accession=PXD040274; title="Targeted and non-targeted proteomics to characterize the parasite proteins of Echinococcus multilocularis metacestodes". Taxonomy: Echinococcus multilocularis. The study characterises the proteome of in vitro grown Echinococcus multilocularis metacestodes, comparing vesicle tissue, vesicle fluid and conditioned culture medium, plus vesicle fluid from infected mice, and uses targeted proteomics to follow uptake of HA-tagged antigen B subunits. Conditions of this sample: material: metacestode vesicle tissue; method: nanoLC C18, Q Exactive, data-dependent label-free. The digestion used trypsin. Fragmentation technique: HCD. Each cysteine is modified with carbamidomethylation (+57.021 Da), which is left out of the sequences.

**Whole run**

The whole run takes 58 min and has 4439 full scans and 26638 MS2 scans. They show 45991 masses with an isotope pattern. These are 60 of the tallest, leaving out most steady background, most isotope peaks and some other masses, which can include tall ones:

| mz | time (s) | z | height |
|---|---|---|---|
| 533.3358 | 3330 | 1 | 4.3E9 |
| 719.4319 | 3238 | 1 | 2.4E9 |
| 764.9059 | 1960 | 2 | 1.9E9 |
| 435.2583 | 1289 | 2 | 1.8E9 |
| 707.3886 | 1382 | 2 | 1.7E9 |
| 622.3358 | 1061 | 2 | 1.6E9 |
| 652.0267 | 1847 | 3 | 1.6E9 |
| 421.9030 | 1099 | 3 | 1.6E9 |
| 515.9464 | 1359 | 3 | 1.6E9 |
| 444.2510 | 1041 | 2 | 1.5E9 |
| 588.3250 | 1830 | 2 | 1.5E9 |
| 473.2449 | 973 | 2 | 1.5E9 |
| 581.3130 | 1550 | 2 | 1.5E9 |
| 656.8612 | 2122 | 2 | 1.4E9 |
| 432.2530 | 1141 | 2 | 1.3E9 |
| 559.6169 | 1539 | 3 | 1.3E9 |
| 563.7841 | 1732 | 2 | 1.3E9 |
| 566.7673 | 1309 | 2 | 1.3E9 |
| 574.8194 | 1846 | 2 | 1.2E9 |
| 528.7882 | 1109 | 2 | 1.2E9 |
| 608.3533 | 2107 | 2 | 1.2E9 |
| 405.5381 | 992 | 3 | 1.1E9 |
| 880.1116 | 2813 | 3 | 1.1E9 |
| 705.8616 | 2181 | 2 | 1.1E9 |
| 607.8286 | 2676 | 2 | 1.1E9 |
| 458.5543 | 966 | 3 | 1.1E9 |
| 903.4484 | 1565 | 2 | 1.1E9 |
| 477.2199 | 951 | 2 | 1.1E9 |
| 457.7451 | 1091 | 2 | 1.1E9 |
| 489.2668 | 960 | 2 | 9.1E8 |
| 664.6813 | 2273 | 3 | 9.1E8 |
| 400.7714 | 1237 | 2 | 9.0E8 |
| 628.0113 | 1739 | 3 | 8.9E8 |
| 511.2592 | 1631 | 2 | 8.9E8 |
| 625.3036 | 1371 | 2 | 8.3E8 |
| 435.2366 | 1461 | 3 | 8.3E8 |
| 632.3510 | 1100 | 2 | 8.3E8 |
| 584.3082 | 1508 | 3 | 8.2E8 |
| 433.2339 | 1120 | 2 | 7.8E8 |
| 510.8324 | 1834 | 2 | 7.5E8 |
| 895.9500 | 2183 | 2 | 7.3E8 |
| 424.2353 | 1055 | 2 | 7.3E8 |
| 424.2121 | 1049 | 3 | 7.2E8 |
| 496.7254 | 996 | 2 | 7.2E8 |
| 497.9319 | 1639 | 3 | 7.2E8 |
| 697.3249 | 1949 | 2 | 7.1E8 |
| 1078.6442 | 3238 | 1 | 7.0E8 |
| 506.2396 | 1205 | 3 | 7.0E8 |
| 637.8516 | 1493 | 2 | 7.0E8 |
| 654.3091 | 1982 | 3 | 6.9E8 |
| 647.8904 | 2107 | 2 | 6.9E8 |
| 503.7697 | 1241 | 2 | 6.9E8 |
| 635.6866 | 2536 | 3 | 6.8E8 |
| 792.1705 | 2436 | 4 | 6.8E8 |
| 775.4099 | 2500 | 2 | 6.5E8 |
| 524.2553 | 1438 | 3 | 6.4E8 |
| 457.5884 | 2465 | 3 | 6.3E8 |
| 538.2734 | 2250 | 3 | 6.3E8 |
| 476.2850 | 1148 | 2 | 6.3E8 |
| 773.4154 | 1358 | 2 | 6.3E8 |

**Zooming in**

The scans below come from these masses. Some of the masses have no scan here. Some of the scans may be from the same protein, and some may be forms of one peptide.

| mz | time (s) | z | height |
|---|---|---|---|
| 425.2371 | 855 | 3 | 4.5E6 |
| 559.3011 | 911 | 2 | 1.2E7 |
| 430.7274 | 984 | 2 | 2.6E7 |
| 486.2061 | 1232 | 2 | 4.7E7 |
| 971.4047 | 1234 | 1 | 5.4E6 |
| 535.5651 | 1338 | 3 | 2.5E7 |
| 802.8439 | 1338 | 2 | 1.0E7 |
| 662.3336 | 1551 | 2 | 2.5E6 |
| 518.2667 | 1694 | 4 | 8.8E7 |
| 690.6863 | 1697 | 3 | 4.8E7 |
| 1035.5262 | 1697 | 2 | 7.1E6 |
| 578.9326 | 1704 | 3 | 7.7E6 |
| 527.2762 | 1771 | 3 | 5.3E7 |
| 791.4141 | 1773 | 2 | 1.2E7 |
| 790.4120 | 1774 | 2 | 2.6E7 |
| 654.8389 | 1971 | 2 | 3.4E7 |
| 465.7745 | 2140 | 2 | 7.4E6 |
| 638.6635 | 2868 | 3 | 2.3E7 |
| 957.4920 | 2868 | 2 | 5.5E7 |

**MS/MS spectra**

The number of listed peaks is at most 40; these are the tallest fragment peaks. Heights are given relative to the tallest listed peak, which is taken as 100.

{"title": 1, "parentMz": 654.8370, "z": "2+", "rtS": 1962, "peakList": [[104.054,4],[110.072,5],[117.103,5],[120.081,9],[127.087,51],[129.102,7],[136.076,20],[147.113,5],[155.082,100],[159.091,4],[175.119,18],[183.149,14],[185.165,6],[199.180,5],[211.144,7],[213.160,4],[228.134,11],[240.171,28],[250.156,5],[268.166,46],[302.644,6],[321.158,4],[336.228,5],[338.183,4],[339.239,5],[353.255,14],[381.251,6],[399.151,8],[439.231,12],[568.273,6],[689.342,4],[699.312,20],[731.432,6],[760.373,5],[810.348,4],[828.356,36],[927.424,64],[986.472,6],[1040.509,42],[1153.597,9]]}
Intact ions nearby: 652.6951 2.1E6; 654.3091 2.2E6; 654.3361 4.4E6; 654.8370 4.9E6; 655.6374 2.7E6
Annotation: 104.054 is imm M, 127.087 is a2+, 136.076 is imm Y, 155.082 is b2+, 175.119 is y1+, 183.149 is int(PI-CO), 185.165 is int(IV-CO), 211.144 is int(PI), 213.160 is int(IV), 240.171 is a3+, 250.156 is b3-H2O+, 268.166 is b3+, 321.158 is y2-NH3+, 338.183 is y2+, 353.255 is a4+, 381.251 is b4+, 439.231 is y3+, 568.273 is y4+, 699.312 is y5+, 810.348 is y6-H2O+, 828.356 is y6+, 927.424 is y7+, 1040.509 is y8+, 1153.597 is y9+
Peptide call: GPIIVEMETYR selected as M+1 (prob. 99%)
Protein: Pyruvate dehydrogenase E1 component subunit alpha (A0A068Y8I5)

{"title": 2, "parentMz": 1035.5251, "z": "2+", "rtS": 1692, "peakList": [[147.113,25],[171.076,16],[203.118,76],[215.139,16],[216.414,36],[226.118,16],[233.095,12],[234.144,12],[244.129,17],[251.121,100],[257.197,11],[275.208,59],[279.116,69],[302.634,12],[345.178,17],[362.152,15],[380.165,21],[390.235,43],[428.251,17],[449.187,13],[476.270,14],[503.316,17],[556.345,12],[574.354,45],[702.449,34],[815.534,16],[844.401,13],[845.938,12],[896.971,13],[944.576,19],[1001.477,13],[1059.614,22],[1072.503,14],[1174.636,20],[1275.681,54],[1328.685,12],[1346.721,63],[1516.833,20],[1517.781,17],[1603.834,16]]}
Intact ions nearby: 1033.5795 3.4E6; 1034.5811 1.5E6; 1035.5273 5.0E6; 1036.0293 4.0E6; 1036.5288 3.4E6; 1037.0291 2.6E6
Annotation: 147.113 is y1+, 233.095 is int(MT), 244.129 is int(DK), 251.121 is a2+, 257.197 is y2-H2O+, 275.208 is y2+, 279.116 is b2+, 345.178 is int(SSGL), 362.152 is b3-H2O+, 380.165 is b3+, 390.235 is y3+, 428.251 is int(KAID), 449.187 is b4-H2O+, 503.316 is y4+, 556.345 is y5-H2O+, 574.354 is y5+, 702.449 is y6+, 815.534 is y7+, 845.938 is y16++, 944.576 is y8+, 1059.614 is y9+, 1174.636 is y10+, 1275.681 is y11+, 1328.685 is y12-H2O+, 1346.721 is y12+, 1516.833 is y14+, 1603.834 is y15+
Peptide call: FMTSSGLATDDEIKAIDKK (prob. 99%)
Protein: Pyruvate dehydrogenase E1 component subunit alpha (A0A068Y8I5)

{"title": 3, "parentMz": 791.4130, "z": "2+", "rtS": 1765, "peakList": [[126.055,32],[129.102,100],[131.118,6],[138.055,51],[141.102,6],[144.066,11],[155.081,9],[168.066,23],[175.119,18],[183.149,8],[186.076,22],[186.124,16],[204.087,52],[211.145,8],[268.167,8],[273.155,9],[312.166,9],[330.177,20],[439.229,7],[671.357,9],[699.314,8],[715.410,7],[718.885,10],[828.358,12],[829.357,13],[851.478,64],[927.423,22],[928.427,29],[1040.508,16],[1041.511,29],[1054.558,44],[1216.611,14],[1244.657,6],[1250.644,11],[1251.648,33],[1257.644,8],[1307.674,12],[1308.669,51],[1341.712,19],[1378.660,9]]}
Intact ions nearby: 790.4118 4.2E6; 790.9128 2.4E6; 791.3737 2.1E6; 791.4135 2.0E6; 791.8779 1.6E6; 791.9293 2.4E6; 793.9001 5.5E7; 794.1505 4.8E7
Annotation: 175.119 is y1+, 273.155 is b3+, 312.166 is b4-H2O+, 330.177 is b4+, 439.229 is y3+, 699.314 is y5+, 828.358 is y6+, 829.357 is y6+ isotope, 927.423 is y7+, 928.427 is y7+ isotope, 1040.508 is y8+, 1041.511 is y8+ isotope, 1250.644 is y10+, 1251.648 is y10+ isotope, 1307.674 is y11+, 1308.669 is y11+ isotope
Peptide call: SGKGPIIVEMETYR selected as M+2 (prob. 99%)
Protein: Pyruvate dehydrogenase E1 component subunit alpha (A0A068Y8I5)

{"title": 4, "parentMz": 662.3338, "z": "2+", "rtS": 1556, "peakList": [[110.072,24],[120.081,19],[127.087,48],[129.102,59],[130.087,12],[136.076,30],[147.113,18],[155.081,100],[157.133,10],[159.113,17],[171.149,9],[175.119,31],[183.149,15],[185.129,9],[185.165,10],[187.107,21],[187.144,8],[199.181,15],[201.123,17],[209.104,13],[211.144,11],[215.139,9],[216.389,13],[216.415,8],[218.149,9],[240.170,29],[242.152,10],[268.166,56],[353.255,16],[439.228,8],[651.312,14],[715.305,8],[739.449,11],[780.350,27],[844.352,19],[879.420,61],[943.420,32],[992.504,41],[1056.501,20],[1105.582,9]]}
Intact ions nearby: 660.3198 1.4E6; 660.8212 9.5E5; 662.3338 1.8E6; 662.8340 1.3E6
Annotation: 127.087 is a2+, 136.076 is imm Y, 155.081 is b2+, 175.119 is y1+, 183.149 is int(PI-CO), 211.144 is int(PI), 240.170 is a3+, 268.166 is b3+, 439.228 is y3+, 651.312 is y5-CH4SO+, 715.305 is y5+, 780.350 is y6-CH4SO+, 844.352 is y6+, 879.420 is y7-CH4SO+, 943.420 is y7+, 992.504 is y8-CH4SO+, 1056.501 is y8+, 1105.582 is y9-CH4SO+
Peptide call: GPIIVEM(+15.99)ETYR (prob. 99%)
Protein: Pyruvate dehydrogenase E1 component subunit alpha (A0A068Y8I5)

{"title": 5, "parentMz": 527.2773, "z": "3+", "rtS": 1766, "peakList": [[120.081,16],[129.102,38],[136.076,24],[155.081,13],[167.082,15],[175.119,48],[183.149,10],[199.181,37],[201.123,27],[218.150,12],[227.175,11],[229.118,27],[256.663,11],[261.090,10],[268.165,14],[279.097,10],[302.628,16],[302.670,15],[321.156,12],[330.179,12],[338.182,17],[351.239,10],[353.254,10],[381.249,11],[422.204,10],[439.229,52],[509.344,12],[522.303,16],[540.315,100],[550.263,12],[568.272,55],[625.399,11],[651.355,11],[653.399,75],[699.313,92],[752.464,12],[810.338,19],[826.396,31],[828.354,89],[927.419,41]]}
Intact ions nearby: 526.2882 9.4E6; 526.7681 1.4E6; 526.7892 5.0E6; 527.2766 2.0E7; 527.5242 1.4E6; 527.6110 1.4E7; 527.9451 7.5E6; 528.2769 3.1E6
Annotation: 136.076 is imm Y, 155.081 is int(GP), 175.119 is y1+, 199.181 is int(II-CO), 201.123 is int(VE-CO), 227.175 is int(II), 229.118 is int(VE), 261.090 is int(EM), 268.165 is int(GPI), 321.156 is y2-NH3+, 330.179 is b4+, 338.182 is y2+, 381.249 is int(GPII), 422.204 is y3-NH3+, 439.229 is y3+, 522.303 is b6-H2O+, 540.315 is b6+, 550.263 is y4-H2O+, 568.272 is y4+, 625.399 is a7+, 653.399 is b7+, 699.313 is y5+, 752.464 is b8+, 810.338 is y6-H2O+, 828.354 is y6+, 927.419 is y7+
Peptide call: SGKGPIIVEMETYR (prob. 99%)
Protein: Pyruvate dehydrogenase E1 component subunit alpha (A0A068Y8I5)

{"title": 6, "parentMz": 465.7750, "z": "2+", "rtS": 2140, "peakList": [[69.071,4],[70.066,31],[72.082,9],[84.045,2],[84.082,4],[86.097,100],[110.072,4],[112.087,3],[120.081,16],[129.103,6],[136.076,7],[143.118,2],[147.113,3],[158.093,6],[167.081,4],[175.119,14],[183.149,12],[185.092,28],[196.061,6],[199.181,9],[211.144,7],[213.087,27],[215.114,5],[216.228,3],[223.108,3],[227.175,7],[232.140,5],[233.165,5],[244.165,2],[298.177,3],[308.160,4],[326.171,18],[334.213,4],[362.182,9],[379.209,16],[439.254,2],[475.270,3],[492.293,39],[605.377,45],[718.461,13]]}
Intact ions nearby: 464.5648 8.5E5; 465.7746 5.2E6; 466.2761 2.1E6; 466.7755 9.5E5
Annotation: 70.066 is imm P, 86.097 is imm L/I, 112.087 is imm R-NH3, 120.081 is imm F, 158.093 is y1-NH3+, 175.119 is y1+, 183.149 is int(PI-CO), 185.092 is a2+, 199.181 is int(II-CO), 211.144 is int(PI), 213.087 is b2+, 215.114 is y2-NH3+, 227.175 is int(II), 232.140 is y2+, 298.177 is a3+, 308.160 is b3-H2O+, 326.171 is b3+, 362.182 is y3-NH3+, 379.209 is y3+, 439.254 is b4+, 475.270 is y4-NH3+, 492.293 is y4+, 605.377 is y5+, 718.461 is y6+
Peptide call: DPIILFGR (prob. 99%)
Protein: Pyruvate dehydrogenase E1 component subunit alpha (A0A068Y8I5)

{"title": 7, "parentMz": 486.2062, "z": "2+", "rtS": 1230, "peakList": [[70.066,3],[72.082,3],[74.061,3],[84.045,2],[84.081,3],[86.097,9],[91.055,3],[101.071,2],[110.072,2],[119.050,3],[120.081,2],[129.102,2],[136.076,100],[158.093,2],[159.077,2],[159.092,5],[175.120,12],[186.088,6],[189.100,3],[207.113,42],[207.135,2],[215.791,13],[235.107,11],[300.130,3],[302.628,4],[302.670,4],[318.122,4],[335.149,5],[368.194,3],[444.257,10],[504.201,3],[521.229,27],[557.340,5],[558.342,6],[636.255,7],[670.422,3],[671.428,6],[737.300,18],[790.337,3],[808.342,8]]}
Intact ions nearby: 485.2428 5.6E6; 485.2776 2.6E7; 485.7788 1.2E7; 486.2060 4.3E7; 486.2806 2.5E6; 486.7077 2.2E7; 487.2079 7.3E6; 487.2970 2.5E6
Annotation: 74.061 is imm T, 136.076 is imm Y, 158.093 is y1-NH3+, 159.092 is imm W, 175.120 is y1+, 207.113 is a2+, 235.107 is b2+, 318.122 is y2-NH3+, 335.149 is y2+, 504.201 is y3-NH3+, 521.229 is y3+, 636.255 is y4+, 737.300 is y5+, 790.337 is y6-H2O+, 808.342 is y6+
Peptide call: YATDWCR (prob. 99%)
Protein: Pyruvate dehydrogenase E1 component subunit alpha (A0A068Y8I5)
Probably mixed in: GGGQIIPTAR, charge 2, m/z 485.28; its peaks: 300.130 is b4+, 444.257 is y4+, 557.340 is y5+, 670.422 is y6+

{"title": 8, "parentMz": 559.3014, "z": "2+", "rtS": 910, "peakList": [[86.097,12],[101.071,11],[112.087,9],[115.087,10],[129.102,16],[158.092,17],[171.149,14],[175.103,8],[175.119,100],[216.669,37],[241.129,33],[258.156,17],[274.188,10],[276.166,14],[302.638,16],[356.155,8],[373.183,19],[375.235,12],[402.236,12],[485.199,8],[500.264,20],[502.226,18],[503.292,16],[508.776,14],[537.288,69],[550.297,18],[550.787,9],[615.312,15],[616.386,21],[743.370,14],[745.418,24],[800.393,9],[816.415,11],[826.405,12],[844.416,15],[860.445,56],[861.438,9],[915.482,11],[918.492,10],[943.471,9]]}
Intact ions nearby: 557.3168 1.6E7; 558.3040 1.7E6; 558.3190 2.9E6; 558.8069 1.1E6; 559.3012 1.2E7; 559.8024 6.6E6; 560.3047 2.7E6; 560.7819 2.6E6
Annotation: 86.097 is imm L/I, 101.071 is imm Q, 112.087 is imm R-NH3, 158.092 is y1-NH3+, 175.119 is y1+, 241.129 is b2-NH3+, 258.156 is b2+, 274.188 is y2+, 356.155 is b3-NH3+, 373.183 is b3+, 375.235 is y3+, 485.199 is b4-NH3+, 500.264 is y8-NH3++, 502.226 is b4+, 503.292 is y4+, 508.776 is y8++, 550.297 is precursor-H2O++, 550.787 is precursor-NH3++, 615.312 is b5+, 616.386 is y5+, 743.370 is b6+, 745.418 is y6+, 826.405 is b7-H2O+, 844.416 is b7+, 860.445 is y7+
Peptide call: TRDEIQTVR (prob. 99%)
Protein: Pyruvate dehydrogenase E1 component subunit alpha (A0A068Y8I5)

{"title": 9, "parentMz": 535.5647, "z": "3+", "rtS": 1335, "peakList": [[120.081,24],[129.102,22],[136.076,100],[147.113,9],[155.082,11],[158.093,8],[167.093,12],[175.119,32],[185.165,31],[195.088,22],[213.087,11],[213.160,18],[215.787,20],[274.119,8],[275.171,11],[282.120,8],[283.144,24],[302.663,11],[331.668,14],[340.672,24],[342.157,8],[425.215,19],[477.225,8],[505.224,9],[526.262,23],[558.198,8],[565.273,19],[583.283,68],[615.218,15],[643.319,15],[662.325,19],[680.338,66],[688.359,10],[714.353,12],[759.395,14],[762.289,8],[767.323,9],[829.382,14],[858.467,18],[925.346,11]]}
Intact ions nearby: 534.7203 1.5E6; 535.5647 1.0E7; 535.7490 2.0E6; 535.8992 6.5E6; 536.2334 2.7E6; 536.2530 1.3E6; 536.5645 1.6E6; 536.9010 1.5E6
Annotation: 120.081 is imm F, 136.076 is imm Y, 155.082 is int(PG), 158.093 is y1-NH3+, 167.093 is int(GH-CO), 175.119 is y1+, 195.088 is int(GH), 213.087 is int(DP), 282.120 is int(GHS), 283.144 is a2+, 331.668 is y6-H2O++, 340.672 is y6++, 342.157 is int(FGH), 425.215 is y3+, 477.225 is a4+, 505.224 is b4+, 526.262 is y4+, 565.273 is y5-H2O+, 583.283 is y5+, 662.325 is y6-H2O+, 680.338 is y6+, 925.346 is b8+
Peptide call: YFGHSMSDPGTSYR (prob. 90%)
Protein: Pyruvate dehydrogenase E1 component subunit alpha (A0A068Y8I5)

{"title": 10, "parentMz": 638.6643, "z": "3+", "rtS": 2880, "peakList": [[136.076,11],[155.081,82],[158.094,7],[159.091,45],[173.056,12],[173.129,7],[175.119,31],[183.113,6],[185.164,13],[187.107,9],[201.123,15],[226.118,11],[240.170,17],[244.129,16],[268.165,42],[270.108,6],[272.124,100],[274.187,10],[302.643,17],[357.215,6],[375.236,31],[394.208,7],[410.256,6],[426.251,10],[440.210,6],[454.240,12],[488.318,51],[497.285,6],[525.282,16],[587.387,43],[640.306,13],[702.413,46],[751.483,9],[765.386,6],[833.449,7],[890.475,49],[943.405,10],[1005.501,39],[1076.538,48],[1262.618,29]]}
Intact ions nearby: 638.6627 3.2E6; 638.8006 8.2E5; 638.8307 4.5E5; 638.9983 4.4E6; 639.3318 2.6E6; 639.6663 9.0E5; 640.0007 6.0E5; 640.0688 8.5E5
Annotation: 155.081 is int(PG), 158.094 is y1-NH3+, 159.091 is imm W, 173.056 is b2+, 173.129 is int(TV-CO), 175.119 is y1+, 183.113 is int(TV-H2O), 201.123 is int(TV), 244.129 is a3+, 268.165 is int(IPG), 272.124 is b3+, 274.187 is y2+, 375.236 is y3+, 488.318 is y4+, 525.282 is int(PGIWA), 587.387 is y5+, 640.306 is int(PGIWAD), 702.413 is y6+, 765.386 is y14++, 833.449 is y7+, 890.475 is y8+, 1005.501 is y9+, 1076.538 is y10+, 1262.618 is y11+
Peptide call: GDVIPGIWADGMDVLTVR (prob. 99%)
Protein: Pyruvate dehydrogenase E1 component subunit alpha (A0A068Y8I5)

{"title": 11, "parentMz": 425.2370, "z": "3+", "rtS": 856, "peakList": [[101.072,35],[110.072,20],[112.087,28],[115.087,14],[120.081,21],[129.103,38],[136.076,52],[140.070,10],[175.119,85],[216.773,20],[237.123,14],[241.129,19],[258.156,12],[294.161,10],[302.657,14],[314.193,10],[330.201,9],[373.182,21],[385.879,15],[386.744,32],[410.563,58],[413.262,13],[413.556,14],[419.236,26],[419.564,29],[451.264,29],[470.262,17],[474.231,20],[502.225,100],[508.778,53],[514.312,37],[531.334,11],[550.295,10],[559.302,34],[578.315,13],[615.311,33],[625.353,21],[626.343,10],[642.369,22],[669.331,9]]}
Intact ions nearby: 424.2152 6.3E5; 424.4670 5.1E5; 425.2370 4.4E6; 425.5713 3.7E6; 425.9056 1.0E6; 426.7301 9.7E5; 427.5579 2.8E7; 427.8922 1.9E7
Relative to scan 8, the neutral mass is about 156.10 Da heavier. Shared peaks include scan 8's b2+, b3+, b4+, b5+ and y1+. Shifted by that mass: scan 8's y3+ to 531.334 (y4+ here).
Annotation: 101.072 is imm Q, 112.087 is imm R-NH3, 175.119 is y1+, 241.129 is b2-NH3+, 258.156 is b2+, 314.193 is y2-NH3+, 330.201 is y5++, 373.182 is b3+, 386.744 is y6++, 413.262 is y3-NH3+, 419.236 is precursor-H2O+++, 419.564 is precursor-NH3+++, 451.264 is y7++, 474.231 is a4+, 502.225 is b4+, 508.778 is y8++, 514.312 is y4-NH3+, 531.334 is y4+, 550.295 is b9++, 578.315 is y9-NH3++, 615.311 is b5+, 642.369 is y5-NH3+
Peptide call: TRDEIQTVRR (prob. 99%)
Protein: Pyruvate dehydrogenase E1 component subunit alpha (A0A068Y8I5)

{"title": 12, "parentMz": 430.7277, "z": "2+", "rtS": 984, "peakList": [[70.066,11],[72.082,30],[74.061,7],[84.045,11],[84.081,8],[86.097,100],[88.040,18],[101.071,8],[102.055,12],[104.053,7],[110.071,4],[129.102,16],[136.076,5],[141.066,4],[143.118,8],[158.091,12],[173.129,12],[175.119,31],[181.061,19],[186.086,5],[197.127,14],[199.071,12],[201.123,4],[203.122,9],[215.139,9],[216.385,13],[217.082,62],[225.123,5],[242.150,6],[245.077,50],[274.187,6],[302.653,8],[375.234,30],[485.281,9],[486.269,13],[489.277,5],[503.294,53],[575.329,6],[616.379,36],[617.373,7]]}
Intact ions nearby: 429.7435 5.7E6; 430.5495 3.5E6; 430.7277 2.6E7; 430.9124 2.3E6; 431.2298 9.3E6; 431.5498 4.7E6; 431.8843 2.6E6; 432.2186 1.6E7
Against scan 8, the neutral mass is about 257.15 Da lighter. Shared peaks include scan 8's y1+, y2+, y3+, y4+ and y5+. Moved by the same mass: scan 8's b4+ to 245.077 (b2+ here).
Annotation: 72.082 is imm V, 74.061 is imm T, 84.045 is imm E-H2O, 86.097 is imm L/I, 88.040 is a1+, 101.071 is imm Q, 102.055 is imm E, 158.091 is y1-NH3+, 173.129 is int(TV-CO), 175.119 is y1+, 201.123 is int(TV), 217.082 is a2+, 242.150 is int(IQ), 245.077 is b2+, 274.187 is y2+, 375.234 is y3+, 485.281 is y4-H2O+, 486.269 is y4-NH3+, 503.294 is y4+, 616.379 is y5+
Peptide call: DEIQTVR (prob. 99%)
Protein: Pyruvate dehydrogenase E1 component subunit alpha (A0A068Y8I5)

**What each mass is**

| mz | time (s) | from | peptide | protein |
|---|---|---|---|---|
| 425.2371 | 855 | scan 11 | TRDEIQTVRR | Pyruvate dehydrogenase E1 component subunit alpha (A0A068Y8I5) |
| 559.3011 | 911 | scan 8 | TRDEIQTVR | Pyruvate dehydrogenase E1 component subunit alpha (A0A068Y8I5) |
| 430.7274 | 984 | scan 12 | DEIQTVR | Pyruvate dehydrogenase E1 component subunit alpha (A0A068Y8I5) |
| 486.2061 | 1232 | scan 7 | YATDWCR | Pyruvate dehydrogenase E1 component subunit alpha (A0A068Y8I5) |
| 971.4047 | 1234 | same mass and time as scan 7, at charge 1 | YATDWCR | Pyruvate dehydrogenase E1 component subunit alpha (A0A068Y8I5) |
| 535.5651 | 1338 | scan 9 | YFGHSMSDPGTSYR | Pyruvate dehydrogenase E1 component subunit alpha (A0A068Y8I5) |
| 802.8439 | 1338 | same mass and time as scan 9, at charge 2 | YFGHSMSDPGTSYR | Pyruvate dehydrogenase E1 component subunit alpha (A0A068Y8I5) |
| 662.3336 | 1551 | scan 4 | GPIIVEM(+15.99)ETYR | Pyruvate dehydrogenase E1 component subunit alpha (A0A068Y8I5) |
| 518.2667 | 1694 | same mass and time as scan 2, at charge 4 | FMTSSGLATDDEIKAIDKK | Pyruvate dehydrogenase E1 component subunit alpha (A0A068Y8I5) |
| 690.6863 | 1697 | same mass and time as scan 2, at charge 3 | FMTSSGLATDDEIKAIDKK | Pyruvate dehydrogenase E1 component subunit alpha (A0A068Y8I5) |
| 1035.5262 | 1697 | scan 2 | FMTSSGLATDDEIKAIDKK | Pyruvate dehydrogenase E1 component subunit alpha (A0A068Y8I5) |
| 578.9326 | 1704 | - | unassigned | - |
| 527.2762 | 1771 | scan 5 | SGKGPIIVEMETYR | Pyruvate dehydrogenase E1 component subunit alpha (A0A068Y8I5) |
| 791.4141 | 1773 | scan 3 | SGKGPIIVEMETYR selected as M+2 | Pyruvate dehydrogenase E1 component subunit alpha (A0A068Y8I5) |
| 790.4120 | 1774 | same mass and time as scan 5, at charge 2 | SGKGPIIVEMETYR | Pyruvate dehydrogenase E1 component subunit alpha (A0A068Y8I5) |
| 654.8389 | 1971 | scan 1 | GPIIVEMETYR selected as M+1 | Pyruvate dehydrogenase E1 component subunit alpha (A0A068Y8I5) |
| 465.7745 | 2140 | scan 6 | DPIILFGR | Pyruvate dehydrogenase E1 component subunit alpha (A0A068Y8I5) |
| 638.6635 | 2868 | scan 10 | GDVIPGIWADGMDVLTVR | Pyruvate dehydrogenase E1 component subunit alpha (A0A068Y8I5) |
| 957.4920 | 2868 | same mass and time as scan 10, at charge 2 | GDVIPGIWADGMDVLTVR | Pyruvate dehydrogenase E1 component subunit alpha (A0A068Y8I5) |

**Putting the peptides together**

- Scans 1, 2, 3, 4, 5, 6, 7, 8, 9, 10, 11 and 12: 10 peptides of Pyruvate dehydrogenase E1 component subunit alpha (A0A068Y8I5). These scans cover residues 239-256, 261-305 and 308-334 of its 384 residues.